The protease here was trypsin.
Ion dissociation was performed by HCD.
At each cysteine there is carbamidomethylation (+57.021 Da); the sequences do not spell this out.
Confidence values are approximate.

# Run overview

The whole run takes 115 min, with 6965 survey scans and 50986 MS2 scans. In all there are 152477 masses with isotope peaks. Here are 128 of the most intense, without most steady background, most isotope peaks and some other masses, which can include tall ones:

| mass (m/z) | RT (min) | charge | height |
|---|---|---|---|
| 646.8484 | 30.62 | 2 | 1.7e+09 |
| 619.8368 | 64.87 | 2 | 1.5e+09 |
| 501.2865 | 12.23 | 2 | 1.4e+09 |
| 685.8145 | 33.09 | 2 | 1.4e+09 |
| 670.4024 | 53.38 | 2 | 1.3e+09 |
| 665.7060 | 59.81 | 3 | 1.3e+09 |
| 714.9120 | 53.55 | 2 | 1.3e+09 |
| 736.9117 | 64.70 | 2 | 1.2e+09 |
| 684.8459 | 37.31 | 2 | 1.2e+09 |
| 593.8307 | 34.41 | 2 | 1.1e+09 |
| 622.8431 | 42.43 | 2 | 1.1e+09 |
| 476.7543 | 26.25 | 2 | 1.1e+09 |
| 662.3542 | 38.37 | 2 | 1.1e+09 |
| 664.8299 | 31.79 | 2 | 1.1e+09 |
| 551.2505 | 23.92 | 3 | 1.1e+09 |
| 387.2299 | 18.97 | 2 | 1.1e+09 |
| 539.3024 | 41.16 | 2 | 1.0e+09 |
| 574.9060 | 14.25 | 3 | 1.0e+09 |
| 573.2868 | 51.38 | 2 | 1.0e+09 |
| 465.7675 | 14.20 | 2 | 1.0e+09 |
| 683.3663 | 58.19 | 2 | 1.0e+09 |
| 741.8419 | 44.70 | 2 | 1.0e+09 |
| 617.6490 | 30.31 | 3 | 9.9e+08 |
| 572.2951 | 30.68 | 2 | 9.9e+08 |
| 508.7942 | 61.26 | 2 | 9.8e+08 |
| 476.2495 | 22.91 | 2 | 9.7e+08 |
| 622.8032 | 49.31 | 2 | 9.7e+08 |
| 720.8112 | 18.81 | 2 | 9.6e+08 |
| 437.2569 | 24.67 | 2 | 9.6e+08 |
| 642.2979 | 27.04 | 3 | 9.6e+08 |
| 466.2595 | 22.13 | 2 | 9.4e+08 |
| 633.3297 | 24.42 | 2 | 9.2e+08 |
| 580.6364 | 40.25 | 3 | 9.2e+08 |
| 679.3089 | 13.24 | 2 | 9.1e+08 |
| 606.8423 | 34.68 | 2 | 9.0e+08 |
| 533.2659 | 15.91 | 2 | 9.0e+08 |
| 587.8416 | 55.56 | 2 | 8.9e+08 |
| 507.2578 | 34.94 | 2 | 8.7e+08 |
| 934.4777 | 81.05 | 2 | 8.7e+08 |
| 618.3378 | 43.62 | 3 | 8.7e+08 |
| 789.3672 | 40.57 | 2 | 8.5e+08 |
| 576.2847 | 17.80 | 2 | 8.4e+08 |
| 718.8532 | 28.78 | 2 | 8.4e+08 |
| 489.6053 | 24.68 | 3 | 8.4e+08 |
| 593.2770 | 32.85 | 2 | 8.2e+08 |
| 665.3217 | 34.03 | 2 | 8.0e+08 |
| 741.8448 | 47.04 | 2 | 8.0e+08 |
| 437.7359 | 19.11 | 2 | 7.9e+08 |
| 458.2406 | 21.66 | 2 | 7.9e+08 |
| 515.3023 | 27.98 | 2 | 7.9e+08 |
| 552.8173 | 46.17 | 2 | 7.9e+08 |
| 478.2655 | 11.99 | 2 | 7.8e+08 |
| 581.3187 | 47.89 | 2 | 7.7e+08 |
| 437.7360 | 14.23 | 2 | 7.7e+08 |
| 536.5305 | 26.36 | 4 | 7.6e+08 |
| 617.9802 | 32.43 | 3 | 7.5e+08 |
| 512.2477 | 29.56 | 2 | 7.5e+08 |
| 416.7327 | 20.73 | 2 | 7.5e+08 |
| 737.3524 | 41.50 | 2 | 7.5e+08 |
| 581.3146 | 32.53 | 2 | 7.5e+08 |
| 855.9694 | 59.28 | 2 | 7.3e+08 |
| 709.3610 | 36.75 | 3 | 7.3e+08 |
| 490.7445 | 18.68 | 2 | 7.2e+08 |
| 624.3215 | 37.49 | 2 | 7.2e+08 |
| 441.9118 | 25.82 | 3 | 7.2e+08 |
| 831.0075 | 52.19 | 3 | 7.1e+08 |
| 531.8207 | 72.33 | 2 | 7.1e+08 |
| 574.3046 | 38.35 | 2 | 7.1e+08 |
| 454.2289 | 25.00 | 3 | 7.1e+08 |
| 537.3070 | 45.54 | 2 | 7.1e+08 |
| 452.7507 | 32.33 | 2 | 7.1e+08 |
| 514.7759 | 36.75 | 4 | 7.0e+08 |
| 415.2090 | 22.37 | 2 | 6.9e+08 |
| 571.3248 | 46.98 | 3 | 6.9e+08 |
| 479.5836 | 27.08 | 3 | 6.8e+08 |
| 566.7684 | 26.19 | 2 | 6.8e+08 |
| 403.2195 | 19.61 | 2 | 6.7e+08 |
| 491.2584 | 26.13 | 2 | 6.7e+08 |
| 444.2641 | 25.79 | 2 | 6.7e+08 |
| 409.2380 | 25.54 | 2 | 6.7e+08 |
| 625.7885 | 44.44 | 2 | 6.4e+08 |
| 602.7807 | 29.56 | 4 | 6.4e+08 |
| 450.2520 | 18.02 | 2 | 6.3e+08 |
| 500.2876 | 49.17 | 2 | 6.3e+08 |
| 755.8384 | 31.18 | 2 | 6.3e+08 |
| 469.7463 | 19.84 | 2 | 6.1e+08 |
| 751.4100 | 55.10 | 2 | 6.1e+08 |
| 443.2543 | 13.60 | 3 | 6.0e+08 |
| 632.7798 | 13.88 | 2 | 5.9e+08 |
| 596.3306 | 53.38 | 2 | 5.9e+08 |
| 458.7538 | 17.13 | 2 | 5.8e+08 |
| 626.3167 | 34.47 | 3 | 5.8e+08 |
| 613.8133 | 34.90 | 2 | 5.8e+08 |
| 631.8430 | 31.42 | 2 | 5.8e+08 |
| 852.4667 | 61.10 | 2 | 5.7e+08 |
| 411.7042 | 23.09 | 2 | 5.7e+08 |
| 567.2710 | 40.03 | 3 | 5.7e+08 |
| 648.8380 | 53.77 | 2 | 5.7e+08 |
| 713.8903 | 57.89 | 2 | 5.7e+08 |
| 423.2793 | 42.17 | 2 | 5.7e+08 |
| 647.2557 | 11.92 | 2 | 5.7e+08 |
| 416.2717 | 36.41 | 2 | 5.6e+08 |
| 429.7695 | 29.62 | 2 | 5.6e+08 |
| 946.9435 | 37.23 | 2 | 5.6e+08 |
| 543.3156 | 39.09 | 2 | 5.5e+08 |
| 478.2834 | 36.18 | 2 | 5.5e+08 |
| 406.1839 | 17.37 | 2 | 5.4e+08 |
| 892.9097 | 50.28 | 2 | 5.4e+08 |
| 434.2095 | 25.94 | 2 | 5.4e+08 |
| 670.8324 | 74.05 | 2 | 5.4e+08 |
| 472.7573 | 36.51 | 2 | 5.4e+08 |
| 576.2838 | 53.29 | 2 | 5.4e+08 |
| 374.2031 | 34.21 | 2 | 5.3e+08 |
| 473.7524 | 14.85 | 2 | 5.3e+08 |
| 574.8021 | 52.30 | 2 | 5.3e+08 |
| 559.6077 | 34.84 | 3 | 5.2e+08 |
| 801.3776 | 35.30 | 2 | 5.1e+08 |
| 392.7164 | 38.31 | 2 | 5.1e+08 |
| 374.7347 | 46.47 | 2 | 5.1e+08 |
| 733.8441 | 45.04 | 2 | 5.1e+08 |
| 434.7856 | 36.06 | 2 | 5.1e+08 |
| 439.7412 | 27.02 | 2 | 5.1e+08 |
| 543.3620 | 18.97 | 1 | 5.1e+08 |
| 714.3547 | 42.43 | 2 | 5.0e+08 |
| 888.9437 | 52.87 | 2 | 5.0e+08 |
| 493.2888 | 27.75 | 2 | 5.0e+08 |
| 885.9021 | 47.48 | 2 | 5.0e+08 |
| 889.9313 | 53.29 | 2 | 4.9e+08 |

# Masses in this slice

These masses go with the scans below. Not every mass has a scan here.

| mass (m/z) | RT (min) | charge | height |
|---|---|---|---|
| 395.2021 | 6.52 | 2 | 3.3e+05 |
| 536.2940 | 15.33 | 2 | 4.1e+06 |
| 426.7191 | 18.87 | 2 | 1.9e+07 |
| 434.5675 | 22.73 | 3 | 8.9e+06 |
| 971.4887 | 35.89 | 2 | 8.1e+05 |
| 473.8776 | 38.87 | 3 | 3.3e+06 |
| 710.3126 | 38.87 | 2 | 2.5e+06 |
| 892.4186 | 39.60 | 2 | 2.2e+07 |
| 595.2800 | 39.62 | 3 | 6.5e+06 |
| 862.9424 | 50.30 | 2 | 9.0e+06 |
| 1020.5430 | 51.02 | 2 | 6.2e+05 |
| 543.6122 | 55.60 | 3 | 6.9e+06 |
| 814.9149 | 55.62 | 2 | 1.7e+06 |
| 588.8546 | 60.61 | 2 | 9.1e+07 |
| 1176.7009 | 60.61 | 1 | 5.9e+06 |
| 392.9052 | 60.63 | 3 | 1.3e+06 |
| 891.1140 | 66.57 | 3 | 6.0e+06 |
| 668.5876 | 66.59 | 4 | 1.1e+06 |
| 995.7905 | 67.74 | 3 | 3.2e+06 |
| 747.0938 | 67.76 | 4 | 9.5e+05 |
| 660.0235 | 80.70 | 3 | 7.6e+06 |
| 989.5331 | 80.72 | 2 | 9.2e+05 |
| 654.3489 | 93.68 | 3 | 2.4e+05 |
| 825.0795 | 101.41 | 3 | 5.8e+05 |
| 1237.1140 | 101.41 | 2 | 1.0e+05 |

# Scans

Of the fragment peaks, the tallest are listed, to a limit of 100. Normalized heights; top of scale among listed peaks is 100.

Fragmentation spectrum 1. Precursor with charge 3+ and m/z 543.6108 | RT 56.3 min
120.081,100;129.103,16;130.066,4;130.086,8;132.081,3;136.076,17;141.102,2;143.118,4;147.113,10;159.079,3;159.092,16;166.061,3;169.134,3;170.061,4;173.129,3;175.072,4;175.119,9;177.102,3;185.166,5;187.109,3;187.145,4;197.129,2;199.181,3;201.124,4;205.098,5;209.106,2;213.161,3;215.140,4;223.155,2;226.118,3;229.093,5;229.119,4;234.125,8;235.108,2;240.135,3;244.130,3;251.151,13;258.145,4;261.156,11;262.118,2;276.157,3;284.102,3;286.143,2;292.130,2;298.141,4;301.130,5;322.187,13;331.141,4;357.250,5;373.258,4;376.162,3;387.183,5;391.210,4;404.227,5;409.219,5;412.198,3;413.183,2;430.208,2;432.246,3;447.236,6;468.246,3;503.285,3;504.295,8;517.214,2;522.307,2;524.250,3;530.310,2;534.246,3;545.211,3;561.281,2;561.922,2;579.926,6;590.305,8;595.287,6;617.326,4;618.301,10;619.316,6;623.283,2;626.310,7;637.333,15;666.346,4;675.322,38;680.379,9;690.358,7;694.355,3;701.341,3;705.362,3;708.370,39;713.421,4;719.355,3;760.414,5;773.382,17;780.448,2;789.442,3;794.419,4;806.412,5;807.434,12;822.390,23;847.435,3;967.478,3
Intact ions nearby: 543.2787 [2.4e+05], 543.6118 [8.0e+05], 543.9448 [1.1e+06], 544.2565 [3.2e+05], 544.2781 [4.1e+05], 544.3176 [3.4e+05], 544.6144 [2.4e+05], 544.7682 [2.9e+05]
Peptide call: LHASLDAVFGGNWNK
Confidence: confident, 99%
Other candidates: n/a
Fragment matches: immonium F (120.081), y1-H2O (129.103), y1-NH3 (130.086), y1 (147.113), immonium W (159.092), internal SL-CO (173.129), internal FG-CO (177.102), internal SL (201.124), internal FG (205.098), a2 (223.155), internal GGN (229.093), internal LD (229.119), y2-NH3 (244.130), b2 (251.151), y2 (261.156), internal FGG (262.118), internal DAV (286.143), internal NW (301.130), b3 (322.187), internal FGGN (376.162), b4-H2O (391.210), b8(2+) (404.227), b4 (409.219), y3-NH3 (430.208), y3 (447.236), b5-H2O (504.295), b5 (522.307), y4 (561.281), y5 (618.301), b6-H2O (619.316), b6 (637.333), y6 (675.322), a7 (680.379), b7-H2O (690.358), b7 (708.370), b8 (807.434), y7 (822.390)

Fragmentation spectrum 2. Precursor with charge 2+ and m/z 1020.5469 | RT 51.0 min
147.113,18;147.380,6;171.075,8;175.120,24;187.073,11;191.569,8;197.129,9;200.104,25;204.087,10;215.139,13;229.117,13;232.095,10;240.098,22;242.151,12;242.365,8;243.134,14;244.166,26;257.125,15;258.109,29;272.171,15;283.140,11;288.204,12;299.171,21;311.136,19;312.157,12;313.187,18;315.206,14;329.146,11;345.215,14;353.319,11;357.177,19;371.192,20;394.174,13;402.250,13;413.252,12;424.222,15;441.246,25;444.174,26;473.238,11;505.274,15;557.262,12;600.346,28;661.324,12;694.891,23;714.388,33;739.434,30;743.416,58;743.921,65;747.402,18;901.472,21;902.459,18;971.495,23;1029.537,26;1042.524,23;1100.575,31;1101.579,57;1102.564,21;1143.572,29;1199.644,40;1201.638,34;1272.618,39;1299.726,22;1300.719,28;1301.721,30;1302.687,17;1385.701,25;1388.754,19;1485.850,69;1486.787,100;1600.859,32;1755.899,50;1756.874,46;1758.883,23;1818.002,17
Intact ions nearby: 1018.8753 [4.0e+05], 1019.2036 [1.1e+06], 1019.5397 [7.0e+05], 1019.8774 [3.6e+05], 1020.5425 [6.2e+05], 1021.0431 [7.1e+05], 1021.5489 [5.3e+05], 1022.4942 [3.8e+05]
Peptide call: LQGAAITLETAAADNPTLNR
Confidence: confident, 99%
Other candidates: n/a
Fragment matches: y1 (175.120), b2 (242.151), b3 (299.171), y3 (402.250), a5 (413.252), b5-NH3 (424.222), b5 (441.246), y5 (600.346), y6 (714.388), y9 (971.495), y10 (1042.524), y11 (1143.572), y12 (1272.618), y13 (1385.701)

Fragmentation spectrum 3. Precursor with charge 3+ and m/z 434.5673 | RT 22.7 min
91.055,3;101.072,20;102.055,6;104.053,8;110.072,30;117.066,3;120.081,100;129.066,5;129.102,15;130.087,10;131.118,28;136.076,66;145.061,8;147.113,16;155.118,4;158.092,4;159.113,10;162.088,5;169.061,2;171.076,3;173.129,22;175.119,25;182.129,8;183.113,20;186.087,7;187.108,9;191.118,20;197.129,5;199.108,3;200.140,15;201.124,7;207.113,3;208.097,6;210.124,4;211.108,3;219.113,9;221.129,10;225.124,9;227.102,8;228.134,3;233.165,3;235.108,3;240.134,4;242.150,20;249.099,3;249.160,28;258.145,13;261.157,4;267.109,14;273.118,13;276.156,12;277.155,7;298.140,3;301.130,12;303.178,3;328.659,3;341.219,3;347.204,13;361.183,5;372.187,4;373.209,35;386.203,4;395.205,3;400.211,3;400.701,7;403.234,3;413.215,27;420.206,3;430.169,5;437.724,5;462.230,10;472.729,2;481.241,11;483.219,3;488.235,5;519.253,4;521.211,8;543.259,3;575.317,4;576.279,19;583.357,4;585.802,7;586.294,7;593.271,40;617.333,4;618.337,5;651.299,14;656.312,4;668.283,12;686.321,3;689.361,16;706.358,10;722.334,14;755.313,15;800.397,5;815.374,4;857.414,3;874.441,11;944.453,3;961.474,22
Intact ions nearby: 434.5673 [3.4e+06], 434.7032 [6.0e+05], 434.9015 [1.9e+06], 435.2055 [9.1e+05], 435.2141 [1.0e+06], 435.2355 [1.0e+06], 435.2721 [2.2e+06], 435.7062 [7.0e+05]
Peptide call: IQVSGQLYHEK
Confidence: confident, 99%
Other candidates: n/a
Fragment matches: immonium Q (101.072), immonium E (102.055), immonium H (110.072), y1-H2O (129.102), y1-NH3 (130.087), immonium Y (136.076), y1 (147.113), y3(2+) (207.113), b2-NH3 (225.124), b2 (242.150), y2-H2O (258.145), internal SGQ (273.118), y2 (276.156), b3 (341.219), internal QVSG (372.187), internal SGQL (386.203), y3-H2O (395.205), y6-H2O(2+) (400.211), y6-NH3(2+) (400.701), y3 (413.215), internal YHE (430.169), y7(2+) (437.724), y8-NH3(2+) (472.729), y8(2+) (481.241), internal LYHE (543.259), y4 (576.279), y10-H2O(2+) (585.802), y10-NH3(2+) (586.294), y5 (689.361), y6-NH3 (800.397), y7-NH3 (857.414), y7 (874.441), y8-NH3 (944.453), y8 (961.474)
Further peaks fit a co-eluting peptide: LSFCGER [z=2] - y1 (175.119), b2 (201.124), y3 (361.183), y4 (521.211), y5 (668.283), y6 (755.313)

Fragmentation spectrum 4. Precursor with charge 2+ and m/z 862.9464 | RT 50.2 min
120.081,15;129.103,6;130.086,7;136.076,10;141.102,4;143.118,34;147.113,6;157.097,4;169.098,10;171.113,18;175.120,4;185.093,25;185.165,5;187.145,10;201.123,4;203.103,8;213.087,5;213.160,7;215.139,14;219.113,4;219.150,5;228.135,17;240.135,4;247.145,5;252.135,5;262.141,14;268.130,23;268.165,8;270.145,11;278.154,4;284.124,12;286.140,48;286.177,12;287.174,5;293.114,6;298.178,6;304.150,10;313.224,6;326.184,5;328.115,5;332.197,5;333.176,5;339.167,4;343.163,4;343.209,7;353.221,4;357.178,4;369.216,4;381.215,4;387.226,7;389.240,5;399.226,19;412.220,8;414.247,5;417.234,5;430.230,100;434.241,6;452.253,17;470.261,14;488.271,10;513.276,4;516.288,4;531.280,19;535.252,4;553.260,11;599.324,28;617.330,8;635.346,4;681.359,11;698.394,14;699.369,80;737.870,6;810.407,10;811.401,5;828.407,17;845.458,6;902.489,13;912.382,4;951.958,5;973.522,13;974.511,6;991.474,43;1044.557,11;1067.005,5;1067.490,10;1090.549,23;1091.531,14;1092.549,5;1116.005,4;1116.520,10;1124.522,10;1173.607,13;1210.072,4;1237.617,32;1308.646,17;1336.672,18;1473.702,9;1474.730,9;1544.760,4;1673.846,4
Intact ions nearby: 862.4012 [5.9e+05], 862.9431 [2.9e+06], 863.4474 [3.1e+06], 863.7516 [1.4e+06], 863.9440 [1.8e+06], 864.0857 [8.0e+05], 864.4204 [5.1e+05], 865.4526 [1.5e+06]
Peptide call: TTTLAFVYEPATPADK
Confidence: confident, 99%
Other candidates: n/a
Fragment matches: immonium F (120.081), y1-H2O (129.103), y1-NH3 (130.086), immonium Y (136.076), internal PA-CO (141.102), y1 (147.113), internal PA (169.098), b2-H2O (185.093), internal TL-CO (187.145), b2 (203.103), internal TL (215.139), internal AF (219.113), internal FV-CO (219.150), internal FV (247.145), internal PAT-H2O (252.135), y2 (262.141), internal TLA-H2O (268.165), internal PAT (270.145), internal PAD (284.124), b3-H2O (286.140), internal TLA (286.177), internal YE (293.114), b3 (304.150), internal LAF (332.197), y3 (333.176), internal TTLA (387.226), a4 (389.240), b4-H2O (399.226), y4-H2O (412.220), b4 (417.234), y4 (430.230), b5-H2O (470.261), b5 (488.271), y5-H2O (513.276), y5 (531.280), internal PATPAD (553.260), b6-H2O (617.330), b6 (635.346), y7-H2O (681.359), y7 (699.369), y8-H2O (810.407), y8 (828.407), y9 (991.474), y10 (1090.549), y11 (1237.617), y12 (1308.646)

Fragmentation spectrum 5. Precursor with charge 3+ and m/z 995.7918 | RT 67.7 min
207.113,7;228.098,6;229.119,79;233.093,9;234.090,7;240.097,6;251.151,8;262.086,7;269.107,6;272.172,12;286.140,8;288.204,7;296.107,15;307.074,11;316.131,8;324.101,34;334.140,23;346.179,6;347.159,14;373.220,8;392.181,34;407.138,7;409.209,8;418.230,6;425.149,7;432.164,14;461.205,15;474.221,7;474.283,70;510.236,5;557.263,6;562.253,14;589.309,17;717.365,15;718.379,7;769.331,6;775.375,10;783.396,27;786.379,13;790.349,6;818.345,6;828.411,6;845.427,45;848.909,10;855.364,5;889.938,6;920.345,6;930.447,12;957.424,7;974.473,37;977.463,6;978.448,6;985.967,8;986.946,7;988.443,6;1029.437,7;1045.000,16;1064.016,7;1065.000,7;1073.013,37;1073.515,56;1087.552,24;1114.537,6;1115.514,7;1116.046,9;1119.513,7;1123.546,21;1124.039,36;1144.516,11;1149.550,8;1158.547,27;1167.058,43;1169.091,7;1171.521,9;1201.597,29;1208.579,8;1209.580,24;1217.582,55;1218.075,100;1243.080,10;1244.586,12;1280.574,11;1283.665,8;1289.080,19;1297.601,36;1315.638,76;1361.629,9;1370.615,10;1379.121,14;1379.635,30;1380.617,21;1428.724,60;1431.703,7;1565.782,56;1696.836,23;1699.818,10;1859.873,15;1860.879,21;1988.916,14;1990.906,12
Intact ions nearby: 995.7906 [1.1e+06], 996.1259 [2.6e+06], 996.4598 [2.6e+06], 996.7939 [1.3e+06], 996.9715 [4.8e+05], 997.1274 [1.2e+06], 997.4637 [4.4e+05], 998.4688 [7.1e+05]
Peptide call: DIYCTSTGVEYMHLNNLEQQDWIR
Confidence: confident, 99%
Other candidates: n/a
Fragment matches: b2 (229.119), internal CT-CO (234.090), internal HL (251.151), internal CT (262.086), internal MH (269.107), internal GVE (286.140), y2 (288.204), internal YC-CO (296.107), internal YC (324.101), internal TSTG (347.159), b3 (392.181), internal YCT-H2O (407.138), internal YCT (425.149), y3 (474.283), y4 (589.309), y5 (717.365), y12(2+) (783.396), y6-NH3 (828.411), y6 (845.427), y13(2+) (848.909), y14(2+) (930.447), y7 (974.473), y15-H2O(2+) (985.967), y17-H2O(2+) (1064.016), y17(2+) (1073.013), y17(2+) 13C (1073.515), y8 (1087.552), y18-H2O(2+) (1114.537), y18(2+) (1123.546), y18(2+) 13C (1124.039), y19-NH3(2+) (1158.547), y19(2+) (1167.058), y9 (1201.597), y20-H2O(2+) (1208.579), y20(2+) (1217.582), y20(2+) 13C (1218.075), y21-NH3(2+) (1289.080), y21(2+) (1297.601), y10 (1315.638), y22-NH3(2+) (1370.615), y22(2+) (1379.121), y22(2+) 13C (1379.635), y11 (1428.724), y12 (1565.782), y13 (1696.836), y14 (1859.873), y14 13C (1860.879), y15 (1988.916)

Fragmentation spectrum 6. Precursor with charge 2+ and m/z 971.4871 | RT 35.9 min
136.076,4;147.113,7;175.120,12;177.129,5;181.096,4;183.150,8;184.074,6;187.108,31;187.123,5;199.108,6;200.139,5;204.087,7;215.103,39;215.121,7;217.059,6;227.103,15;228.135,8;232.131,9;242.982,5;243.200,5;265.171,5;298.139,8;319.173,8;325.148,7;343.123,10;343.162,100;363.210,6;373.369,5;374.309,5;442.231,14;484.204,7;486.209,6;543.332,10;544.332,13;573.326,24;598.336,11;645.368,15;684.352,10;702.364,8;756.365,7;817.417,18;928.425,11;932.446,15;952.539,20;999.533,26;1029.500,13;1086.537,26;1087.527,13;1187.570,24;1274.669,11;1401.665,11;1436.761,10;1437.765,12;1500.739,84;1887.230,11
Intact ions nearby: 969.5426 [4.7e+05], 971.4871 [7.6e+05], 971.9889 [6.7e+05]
Peptide call: DVQVPETSSPTVEPTVEK
Confidence: fairly confident, 90%
Other candidates: n/a
Fragment matches: y1 (147.113), internal PT-H2O (181.096), a2 (187.108), internal PT (199.108), internal VQ-CO (200.139), b2 (215.103), internal PE (227.103), internal VQ (228.135), b3-H2O (325.148), b3 (343.162), b4 (442.231), y5 (573.326), y6-H2O (684.352), y6 (702.364), y9 (999.533), y14 (1500.739)

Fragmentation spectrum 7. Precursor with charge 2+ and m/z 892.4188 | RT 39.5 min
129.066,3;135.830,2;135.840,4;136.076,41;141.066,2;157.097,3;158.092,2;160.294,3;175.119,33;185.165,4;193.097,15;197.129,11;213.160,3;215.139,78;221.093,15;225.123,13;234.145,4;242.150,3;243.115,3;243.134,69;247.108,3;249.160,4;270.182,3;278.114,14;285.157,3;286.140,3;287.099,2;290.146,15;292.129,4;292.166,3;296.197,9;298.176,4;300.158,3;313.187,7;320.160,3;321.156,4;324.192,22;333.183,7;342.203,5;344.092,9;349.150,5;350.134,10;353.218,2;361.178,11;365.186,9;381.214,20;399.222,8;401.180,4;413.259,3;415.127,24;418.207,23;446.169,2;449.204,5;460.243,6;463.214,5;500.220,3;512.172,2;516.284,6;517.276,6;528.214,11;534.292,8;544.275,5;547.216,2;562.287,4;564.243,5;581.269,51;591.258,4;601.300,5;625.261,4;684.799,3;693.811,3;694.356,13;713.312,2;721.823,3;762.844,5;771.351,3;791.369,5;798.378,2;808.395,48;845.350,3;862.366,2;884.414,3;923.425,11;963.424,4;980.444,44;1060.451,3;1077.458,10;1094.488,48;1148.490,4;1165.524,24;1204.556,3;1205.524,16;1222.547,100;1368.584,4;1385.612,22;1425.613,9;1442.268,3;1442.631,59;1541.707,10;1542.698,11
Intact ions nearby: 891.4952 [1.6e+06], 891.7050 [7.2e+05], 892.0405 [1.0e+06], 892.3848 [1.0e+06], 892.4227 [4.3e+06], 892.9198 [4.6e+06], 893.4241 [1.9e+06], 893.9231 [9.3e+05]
Peptide call: ELVGYGANGDNIYQDR
Confidence: confident, 99%
Other candidates: n/a
Fragment matches: internal GA (129.066), immonium Y (136.076), internal VG (157.097), y1-NH3 (158.092), y1 (175.119), internal LV-CO (185.165), internal GY-CO (193.097), internal LV (213.160), a2 (215.139), internal GY (221.093), b2-H2O (225.123), b2 (243.134), internal LVG (270.182), internal GYG (278.114), internal NGD (287.099), y2 (290.146), internal YQ (292.129), internal VGY (320.160), b3-H2O (324.192), b3 (342.203), internal GYGA (349.150), b4-H2O (381.214), b4 (399.222), y3-NH3 (401.180), y3 (418.207), a5 (534.292), b5-H2O (544.275), b5 (562.287), y4-NH3 (564.243), y4 (581.269), b6-H2O (601.300), y12-NH3(2+) (684.799), y5 (694.356), y13-NH3(2+) (713.312), y13(2+) (721.823), y14-NH3(2+) (762.844), y14(2+) (771.351), y6-NH3 (791.369), y6 (808.395), y7 (923.425), y8-NH3 (963.424), y8 (980.444), y9-NH3 (1077.458), y9 (1094.488), y10-NH3 (1148.490), y10 (1165.524), y11-NH3 (1205.524), y11 (1222.547), y12-NH3 (1368.584), y12 (1385.612), y13-NH3 (1425.613), y13 (1442.631), y14 (1541.707), y14 13C (1542.698)

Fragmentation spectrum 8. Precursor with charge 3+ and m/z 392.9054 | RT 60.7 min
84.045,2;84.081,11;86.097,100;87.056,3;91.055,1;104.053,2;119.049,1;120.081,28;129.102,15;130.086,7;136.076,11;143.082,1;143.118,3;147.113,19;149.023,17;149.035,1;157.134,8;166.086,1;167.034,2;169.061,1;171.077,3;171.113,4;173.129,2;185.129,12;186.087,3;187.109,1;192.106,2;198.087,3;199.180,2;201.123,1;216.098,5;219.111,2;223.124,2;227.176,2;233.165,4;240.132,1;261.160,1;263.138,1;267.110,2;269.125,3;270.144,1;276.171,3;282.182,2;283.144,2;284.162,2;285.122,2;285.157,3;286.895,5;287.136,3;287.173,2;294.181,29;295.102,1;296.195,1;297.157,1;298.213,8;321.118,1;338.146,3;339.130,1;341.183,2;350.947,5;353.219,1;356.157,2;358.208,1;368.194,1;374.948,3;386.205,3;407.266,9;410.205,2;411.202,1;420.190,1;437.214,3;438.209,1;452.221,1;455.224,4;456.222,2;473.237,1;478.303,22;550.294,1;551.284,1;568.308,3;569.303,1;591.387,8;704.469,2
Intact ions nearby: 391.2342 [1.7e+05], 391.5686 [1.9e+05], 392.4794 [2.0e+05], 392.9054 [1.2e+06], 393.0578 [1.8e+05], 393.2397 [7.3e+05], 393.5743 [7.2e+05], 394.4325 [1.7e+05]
Peptide call: VANTSLIALFK
Confidence: confident, 99%
Other candidates: n/a
Fragment matches: immonium K-NH3 (84.081), immonium L/I (86.097), immonium N (87.056), immonium F (120.081), y1-H2O (129.102), y1-NH3 (130.086), a2 (143.118), y1 (147.113), internal IA-CO (157.134), b2 (171.113), internal SL-CO (173.129), internal IA (185.129), internal AN (186.087), internal NT-H2O (198.087), internal LI-CO (199.180), internal SL (201.123), internal NT (216.098), internal LI (227.176), internal LF-CO (233.165), internal LF (261.160), internal ANT-H2O (269.125), y2-H2O (276.171), b3 (285.157), internal ANT (287.136), y2 (294.181), y5(2+) (296.195), internal LIA (298.213), a4 (358.208), b4-H2O (368.194), b4 (386.205), y3 (407.266), b5-H2O (455.224), b5 (473.237), y4 (478.303), b6-H2O (568.308), y5 (591.387), y6 (704.469)

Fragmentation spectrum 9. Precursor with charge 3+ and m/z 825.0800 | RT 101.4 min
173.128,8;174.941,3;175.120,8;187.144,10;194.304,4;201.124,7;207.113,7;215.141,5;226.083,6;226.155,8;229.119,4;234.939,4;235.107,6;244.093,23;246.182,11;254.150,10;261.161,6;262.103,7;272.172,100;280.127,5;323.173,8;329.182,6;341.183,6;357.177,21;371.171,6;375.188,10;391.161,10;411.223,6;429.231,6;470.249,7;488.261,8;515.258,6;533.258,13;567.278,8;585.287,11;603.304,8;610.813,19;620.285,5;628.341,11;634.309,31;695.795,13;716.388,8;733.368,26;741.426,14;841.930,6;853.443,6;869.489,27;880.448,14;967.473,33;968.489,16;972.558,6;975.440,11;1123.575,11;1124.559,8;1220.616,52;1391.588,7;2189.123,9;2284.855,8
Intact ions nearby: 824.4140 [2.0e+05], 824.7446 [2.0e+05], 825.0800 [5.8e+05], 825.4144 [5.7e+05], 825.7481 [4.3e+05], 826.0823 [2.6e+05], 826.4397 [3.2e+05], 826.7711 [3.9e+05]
Peptide call: SSSILDLFDQFPGVSFVTGDDVK
Confidence: confident, 99%
Other candidates: n/a
Fragment matches: internal SI-CO (173.128), internal SI (201.124), internal SF-CO (207.113), internal LD (229.119), internal SF (235.107), b3-H2O (244.093), y2 (246.182), internal PGV (254.150), internal LF (261.161), b3 (262.103), internal PGVS (341.183), b4-H2O (357.177), b4 (375.188), internal FDQ (391.161), y5 (533.258), b6-H2O (585.287), b6 (603.304), y12(2+) (610.813), y6 (634.309), b7 (716.388), y7 (733.368), y8 (880.448), y9 (967.473), y11 (1123.575), y12 (1220.616)

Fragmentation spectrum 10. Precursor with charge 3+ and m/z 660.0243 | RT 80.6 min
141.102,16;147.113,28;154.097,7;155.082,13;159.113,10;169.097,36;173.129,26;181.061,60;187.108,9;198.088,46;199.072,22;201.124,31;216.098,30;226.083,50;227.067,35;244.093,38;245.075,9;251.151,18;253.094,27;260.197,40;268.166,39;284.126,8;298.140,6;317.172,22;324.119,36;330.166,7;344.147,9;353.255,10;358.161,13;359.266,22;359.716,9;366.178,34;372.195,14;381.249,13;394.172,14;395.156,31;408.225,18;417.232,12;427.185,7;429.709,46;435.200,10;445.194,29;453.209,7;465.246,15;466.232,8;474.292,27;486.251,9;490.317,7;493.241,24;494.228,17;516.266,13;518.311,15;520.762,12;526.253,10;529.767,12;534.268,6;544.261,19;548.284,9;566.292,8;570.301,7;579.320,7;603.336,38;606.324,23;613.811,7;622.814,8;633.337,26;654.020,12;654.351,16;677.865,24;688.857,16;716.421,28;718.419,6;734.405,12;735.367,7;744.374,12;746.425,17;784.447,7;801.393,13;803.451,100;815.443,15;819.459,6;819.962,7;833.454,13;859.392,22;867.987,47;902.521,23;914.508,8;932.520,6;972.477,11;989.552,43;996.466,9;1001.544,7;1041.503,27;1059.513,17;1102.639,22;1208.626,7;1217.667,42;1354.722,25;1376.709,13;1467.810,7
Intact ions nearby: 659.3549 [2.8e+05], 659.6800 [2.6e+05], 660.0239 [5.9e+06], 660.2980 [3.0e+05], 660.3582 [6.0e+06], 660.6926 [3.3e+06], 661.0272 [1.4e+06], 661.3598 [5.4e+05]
Peptide call: QDPAVLHDLSVSLEDVLK
Confidence: confident, 99%
Other candidates: n/a
Fragment matches: internal PA-CO (141.102), y1 (147.113), internal SV-CO (159.113), internal PA (169.097), internal LS-CO (173.129), internal SV (187.108), internal LS (201.124), a2 (216.098), b2-H2O (226.083), b2-NH3 (227.067), b2 (244.093), internal ED (245.075), internal LH (251.151), internal HD (253.094), y2 (260.197), internal PAV (268.166), internal DPA (284.126), b3-NH3 (324.119), internal SLE (330.166), internal EDV (344.147), internal LED (358.161), y3 (359.266), internal LHD (366.178), b7-H2O(2+) (372.195), internal PAVL (381.249), b4-H2O (394.172), b4-NH3 (395.156), b8-H2O(2+) (429.709), internal SLED (445.194), internal HDLS (453.209), internal VLHD (465.246), y4 (474.292), b9-H2O(2+) (486.251), b5-H2O (493.241), b5-NH3 (494.228), internal PAVLH (518.311), b10-H2O(2+) (529.767), y5 (603.336), b6-H2O (606.324), b12-H2O(2+) (622.814), internal PAVLHD (633.337), prec-H2O(3+) (654.020), prec-NH3(3+) (654.351), y12(2+) (677.865), y6 (716.421), y13(2+) (734.405), b7-NH3 (744.374), b15-H2O(2+) (801.393), y7 (803.451), y15(2+) (819.459), y15(2+) 13C (819.962), b8-NH3 (859.392), y16(2+) (867.987), y8 (902.521), b9-NH3 (972.477), y9 (989.552), b10-NH3 (1059.513), y10 (1102.639), y11 (1217.667), y12 (1354.722), y13 (1467.810)

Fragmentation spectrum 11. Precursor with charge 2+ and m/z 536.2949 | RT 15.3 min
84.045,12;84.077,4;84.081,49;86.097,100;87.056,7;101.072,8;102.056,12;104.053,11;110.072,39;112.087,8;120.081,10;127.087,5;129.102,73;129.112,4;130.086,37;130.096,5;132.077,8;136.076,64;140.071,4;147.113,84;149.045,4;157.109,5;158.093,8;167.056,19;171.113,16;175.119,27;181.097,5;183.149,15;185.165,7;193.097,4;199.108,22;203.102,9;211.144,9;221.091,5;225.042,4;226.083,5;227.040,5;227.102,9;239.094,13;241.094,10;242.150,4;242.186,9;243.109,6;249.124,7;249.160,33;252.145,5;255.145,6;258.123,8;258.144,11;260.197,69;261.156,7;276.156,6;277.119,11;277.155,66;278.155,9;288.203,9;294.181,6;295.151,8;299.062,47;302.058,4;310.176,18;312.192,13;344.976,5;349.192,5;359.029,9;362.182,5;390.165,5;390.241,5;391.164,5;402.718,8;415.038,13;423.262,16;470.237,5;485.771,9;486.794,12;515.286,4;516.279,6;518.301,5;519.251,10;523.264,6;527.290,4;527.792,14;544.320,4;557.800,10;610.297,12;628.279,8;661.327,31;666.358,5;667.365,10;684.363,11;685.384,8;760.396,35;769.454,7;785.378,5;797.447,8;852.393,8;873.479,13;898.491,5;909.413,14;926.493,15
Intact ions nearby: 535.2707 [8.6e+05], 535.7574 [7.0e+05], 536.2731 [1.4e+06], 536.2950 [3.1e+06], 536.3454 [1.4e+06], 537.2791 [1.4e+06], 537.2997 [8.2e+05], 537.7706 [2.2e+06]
Peptide call: TPIVSNSTPR
Confidence: confident, 99%
Other candidates: n/a
Fragment matches: immonium L/I (86.097), immonium N (87.056), immonium R-NH3 (112.087), immonium R (129.112), y1-H2O (157.109), y1-NH3 (158.093), a2 (171.113), y1 (175.119), b2-H2O (181.097), b2 (199.108), y2-NH3 (255.145), b3-H2O (294.181), b3 (312.192), internal SNST (390.165), y9(2+) (485.771), prec-H2O(2+) (527.290), y6 (661.327), y7 (760.396), y8 (873.479)
Further peaks fit a co-eluting peptide: YGGGQSGFGSR [z=2] - b2 (221.091), y5 (523.264), y6 (610.297), y9 (852.393), y10 (909.413)

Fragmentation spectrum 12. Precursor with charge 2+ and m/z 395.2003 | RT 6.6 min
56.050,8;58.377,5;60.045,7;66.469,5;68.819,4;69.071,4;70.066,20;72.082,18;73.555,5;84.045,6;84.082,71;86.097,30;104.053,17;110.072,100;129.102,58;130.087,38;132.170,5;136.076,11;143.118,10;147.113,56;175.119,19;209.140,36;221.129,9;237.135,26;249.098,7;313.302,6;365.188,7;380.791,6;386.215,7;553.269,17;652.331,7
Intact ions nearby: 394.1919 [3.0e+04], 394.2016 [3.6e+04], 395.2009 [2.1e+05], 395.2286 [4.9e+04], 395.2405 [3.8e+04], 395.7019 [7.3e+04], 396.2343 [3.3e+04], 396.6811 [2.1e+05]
Peptide call: HVSTSMK
Confidence: fairly confident, 95%
Other candidates: n/a
Fragment matches: immonium S (60.045), immonium V (72.082), immonium K-NH3 (84.082), immonium M (104.053), immonium H (110.072), y1-H2O (129.102), y1-NH3 (130.087), y1 (147.113), a2 (209.140), b2 (237.135), y3 (365.188), y5 (553.269), y6 (652.331)

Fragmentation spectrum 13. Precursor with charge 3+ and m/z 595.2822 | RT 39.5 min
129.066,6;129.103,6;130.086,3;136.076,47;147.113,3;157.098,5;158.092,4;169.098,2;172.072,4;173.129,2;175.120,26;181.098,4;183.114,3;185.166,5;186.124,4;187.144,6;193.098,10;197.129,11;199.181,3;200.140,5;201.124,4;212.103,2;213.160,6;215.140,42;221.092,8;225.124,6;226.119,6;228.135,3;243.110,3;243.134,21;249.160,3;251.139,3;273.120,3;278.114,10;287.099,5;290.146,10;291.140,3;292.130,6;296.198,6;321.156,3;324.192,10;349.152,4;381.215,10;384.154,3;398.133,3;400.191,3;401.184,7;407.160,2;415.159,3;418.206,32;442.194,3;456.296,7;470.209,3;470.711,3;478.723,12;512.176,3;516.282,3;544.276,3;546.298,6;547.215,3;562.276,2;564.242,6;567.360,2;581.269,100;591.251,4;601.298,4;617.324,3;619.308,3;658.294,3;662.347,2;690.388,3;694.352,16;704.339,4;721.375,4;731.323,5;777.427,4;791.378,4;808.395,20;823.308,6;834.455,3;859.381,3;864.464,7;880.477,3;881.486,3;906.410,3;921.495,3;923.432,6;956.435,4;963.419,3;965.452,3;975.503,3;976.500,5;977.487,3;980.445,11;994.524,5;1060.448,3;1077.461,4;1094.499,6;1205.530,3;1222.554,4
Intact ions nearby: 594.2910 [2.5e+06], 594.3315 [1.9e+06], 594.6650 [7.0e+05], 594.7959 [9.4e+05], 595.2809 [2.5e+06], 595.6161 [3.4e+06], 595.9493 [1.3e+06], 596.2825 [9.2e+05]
Same neutral mass as scan 7, at another charge and at about the same time. Shared peaks include that scan's y3, y4, y5, y6, y7, y8, y9 and y11.
Peptide call: ELVGYGANGDNIYQDR
Confidence: confident, 99%
Other candidates: n/a
Fragment matches: internal GA (129.066), internal VG-CO (129.103), immonium Y (136.076), internal VG (157.098), y1-NH3 (158.092), internal NG (172.072), y1 (175.120), internal LV-CO (185.166), internal GY-CO (193.098), internal NI-CO (200.140), internal LV (213.160), a2 (215.140), internal GY (221.092), b2-H2O (225.124), internal NI (228.135), internal GAN (243.110), b2 (243.134), y2-NH3 (273.120), internal GYG (278.114), internal NGD (287.099), y2 (290.146), y4(2+) (291.140), internal YQ (292.130), b3-H2O (324.192), internal GYGA (349.152), b4-H2O (381.215), y3-H2O (400.191), y3-NH3 (401.184), internal YQD (407.160), y3 (418.206), b5-H2O (544.276), y4-NH3 (564.242), y4 (581.269), b6-H2O (601.298), b6 (619.308), y5 (694.352), y6-NH3 (791.378), y6 (808.395), y7 (923.432), y8-NH3 (963.419), y8 (980.445), y9-NH3 (1077.461), y9 (1094.499), y11-NH3 (1205.530), y11 (1222.554)

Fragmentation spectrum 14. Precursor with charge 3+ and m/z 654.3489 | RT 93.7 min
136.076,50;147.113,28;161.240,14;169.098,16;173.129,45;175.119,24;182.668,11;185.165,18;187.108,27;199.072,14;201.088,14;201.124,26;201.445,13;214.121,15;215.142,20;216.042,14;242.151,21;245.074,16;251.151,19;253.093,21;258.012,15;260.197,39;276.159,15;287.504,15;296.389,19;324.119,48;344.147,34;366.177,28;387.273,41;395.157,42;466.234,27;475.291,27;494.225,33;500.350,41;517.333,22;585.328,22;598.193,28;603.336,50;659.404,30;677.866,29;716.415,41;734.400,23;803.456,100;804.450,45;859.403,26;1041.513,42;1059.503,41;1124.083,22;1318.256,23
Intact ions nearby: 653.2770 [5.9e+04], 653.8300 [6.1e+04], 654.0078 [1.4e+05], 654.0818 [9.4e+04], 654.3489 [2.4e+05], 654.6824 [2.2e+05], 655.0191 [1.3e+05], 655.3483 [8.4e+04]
Against scan 10, this peptide measures about 17.03 Da lighter. Shared peaks include scan 10's y1, y2, y5, y6, y7, y12(2+) and y13(2+).
Peptide call: [-17.0265]-QDPAVLHDLSVSLEDVLK
Confidence: confident, 99%
Other candidates: n/a
Fragment matches: y1 (147.113), internal PA (169.098), internal LS-CO (173.129), internal SV (187.108), a2 (199.072), internal LS (201.124), internal LH (251.151), internal HD (253.093), y2 (260.197), b3 (324.119), internal EDV (344.147), internal LHD (366.177), b4 (395.157), b5 (494.225), y5-H2O (585.328), y5 (603.336), y12(2+) (677.866), y6 (716.415), y13(2+) (734.400), y7 (803.456), b8 (859.403), b10-H2O (1041.513), b10 (1059.503)

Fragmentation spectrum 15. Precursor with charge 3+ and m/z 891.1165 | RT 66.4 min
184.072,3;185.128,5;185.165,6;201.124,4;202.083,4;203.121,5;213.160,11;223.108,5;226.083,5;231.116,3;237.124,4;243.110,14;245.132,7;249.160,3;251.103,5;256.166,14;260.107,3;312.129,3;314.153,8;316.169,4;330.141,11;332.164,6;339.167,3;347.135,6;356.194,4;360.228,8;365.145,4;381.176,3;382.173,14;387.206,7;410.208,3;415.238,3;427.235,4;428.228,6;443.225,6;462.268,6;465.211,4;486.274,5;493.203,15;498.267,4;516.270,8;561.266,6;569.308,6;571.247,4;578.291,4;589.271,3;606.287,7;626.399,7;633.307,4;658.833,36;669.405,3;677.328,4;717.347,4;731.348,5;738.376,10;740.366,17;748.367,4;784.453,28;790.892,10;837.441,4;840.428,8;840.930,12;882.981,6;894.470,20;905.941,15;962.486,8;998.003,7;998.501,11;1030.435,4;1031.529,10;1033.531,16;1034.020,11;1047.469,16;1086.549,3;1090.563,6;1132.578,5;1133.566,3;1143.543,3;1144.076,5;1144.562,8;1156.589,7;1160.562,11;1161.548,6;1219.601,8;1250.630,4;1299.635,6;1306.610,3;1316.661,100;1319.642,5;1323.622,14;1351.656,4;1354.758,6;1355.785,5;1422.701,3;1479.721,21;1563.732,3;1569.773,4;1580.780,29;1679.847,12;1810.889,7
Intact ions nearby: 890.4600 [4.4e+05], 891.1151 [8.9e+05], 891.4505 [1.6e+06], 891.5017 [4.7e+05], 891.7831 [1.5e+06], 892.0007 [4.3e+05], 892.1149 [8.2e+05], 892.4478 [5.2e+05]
Peptide call: YSNQLAAIMVTYPSTHGVFESSIR
Confidence: confident, 99%
Other candidates: n/a
Fragment matches: internal SN-H2O (184.072), internal LA (185.128), internal VT (201.124), internal SN (202.083), internal MV-CO (203.121), a2 (223.108), internal MV (231.116), internal NQ (243.110), internal IM (245.132), b2 (251.103), internal LAA (256.166), internal SNQ-H2O (312.129), internal MVT-H2O (314.153), internal AIM (316.169), internal SNQ (330.141), internal MVT (332.164), b3-H2O (347.135), internal NQL (356.194), b3 (365.145), internal AAIM (387.206), internal AIMV (415.238), internal SNQL (443.225), y4 (462.268), a4 (465.211), b4 (493.203), y9(2+) (516.270), a5 (578.291), b5-NH3 (589.271), b5 (606.287), y12(2+) (658.833), b6 (677.328), b7-NH3 (731.348), y6 (738.376), y13(2+) (740.366), b7 (748.367), y14(2+) (790.892), y7 (837.441), y15(2+) (840.428), y15(2+) 13C (840.930), y8 (894.470), y16(2+) (905.941), y17(2+) (962.486), y18(2+) (998.003), y18(2+) 13C (998.501), y9 (1031.529), y19(2+) (1033.531), y10 (1132.578), y11 (1219.601), y12-NH3 (1299.635), y12 (1316.661), y13 (1479.721), y14-NH3 (1563.732), y14 (1580.780), y15 (1679.847), y16 (1810.889)

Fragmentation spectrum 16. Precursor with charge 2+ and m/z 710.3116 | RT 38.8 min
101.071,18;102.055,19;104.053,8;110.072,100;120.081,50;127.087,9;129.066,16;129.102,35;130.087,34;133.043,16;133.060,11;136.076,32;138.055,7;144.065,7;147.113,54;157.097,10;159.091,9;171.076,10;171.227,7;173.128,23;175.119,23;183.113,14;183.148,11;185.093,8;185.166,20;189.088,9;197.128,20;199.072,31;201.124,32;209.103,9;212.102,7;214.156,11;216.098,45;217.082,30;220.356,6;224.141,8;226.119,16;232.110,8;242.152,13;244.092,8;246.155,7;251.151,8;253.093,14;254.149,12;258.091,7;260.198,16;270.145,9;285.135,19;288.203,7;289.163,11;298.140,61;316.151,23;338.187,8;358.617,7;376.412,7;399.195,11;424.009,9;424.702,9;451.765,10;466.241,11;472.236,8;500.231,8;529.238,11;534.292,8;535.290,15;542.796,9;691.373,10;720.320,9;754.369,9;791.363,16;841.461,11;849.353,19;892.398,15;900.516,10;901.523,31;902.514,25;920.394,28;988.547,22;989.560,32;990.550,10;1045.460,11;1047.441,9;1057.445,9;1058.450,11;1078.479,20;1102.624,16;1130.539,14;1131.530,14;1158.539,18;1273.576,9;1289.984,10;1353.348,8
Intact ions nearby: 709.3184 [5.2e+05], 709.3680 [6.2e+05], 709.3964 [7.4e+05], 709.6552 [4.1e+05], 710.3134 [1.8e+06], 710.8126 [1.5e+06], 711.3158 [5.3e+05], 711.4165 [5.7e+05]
Peptide call: TNFHAMSMTHDK
Confidence: confident, 99%
Other candidates: n/a
Fragment matches: immonium M (104.053), immonium H (110.072), immonium F (120.081), y1-H2O (129.102), y1-NH3 (130.087), y1 (147.113), b2-NH3 (199.072), b2 (216.098), y3 (399.195), b4 (500.231), y9(2+) (529.238), y7 (849.353), y8 (920.394), y9 (1057.445), y9 13C (1058.450)

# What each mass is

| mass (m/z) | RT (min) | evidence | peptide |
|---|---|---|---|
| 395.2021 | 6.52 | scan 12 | HVSTSMK |
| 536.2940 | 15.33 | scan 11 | TPIVSNSTPR |
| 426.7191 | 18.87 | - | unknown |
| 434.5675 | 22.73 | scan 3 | IQVSGQLYHEK |
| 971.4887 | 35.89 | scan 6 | DVQVPETSSPTVEPTVEK |
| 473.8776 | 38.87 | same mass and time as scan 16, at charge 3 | TNFHAMSMTHDK |
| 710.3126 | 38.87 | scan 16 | TNFHAMSMTHDK |
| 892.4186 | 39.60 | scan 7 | ELVGYGANGDNIYQDR |
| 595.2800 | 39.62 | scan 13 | ELVGYGANGDNIYQDR |
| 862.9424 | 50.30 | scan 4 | TTTLAFVYEPATPADK |
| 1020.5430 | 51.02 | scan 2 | LQGAAITLETAAADNPTLNR |
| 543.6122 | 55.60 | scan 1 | LHASLDAVFGGNWNK |
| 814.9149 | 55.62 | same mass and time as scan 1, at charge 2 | LHASLDAVFGGNWNK |
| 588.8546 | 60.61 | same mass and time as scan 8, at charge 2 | VANTSLIALFK |
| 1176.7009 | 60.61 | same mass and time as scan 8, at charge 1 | VANTSLIALFK |
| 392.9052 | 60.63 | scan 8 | VANTSLIALFK |
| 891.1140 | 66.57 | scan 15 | YSNQLAAIMVTYPSTHGVFESSIR |
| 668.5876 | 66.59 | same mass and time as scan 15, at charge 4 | YSNQLAAIMVTYPSTHGVFESSIR |
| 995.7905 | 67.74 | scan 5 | DIYCTSTGVEYMHLNNLEQQDWIR |
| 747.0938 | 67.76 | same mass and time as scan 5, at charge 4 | DIYCTSTGVEYMHLNNLEQQDWIR |
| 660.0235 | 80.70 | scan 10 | QDPAVLHDLSVSLEDVLK |
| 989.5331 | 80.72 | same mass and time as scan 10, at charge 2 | QDPAVLHDLSVSLEDVLK |
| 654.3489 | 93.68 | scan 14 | [-17.0265]-QDPAVLHDLSVSLEDVLK |
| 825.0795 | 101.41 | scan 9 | SSSILDLFDQFPGVSFVTGDDVK |
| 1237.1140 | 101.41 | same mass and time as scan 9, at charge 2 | SSSILDLFDQFPGVSFVTGDDVK |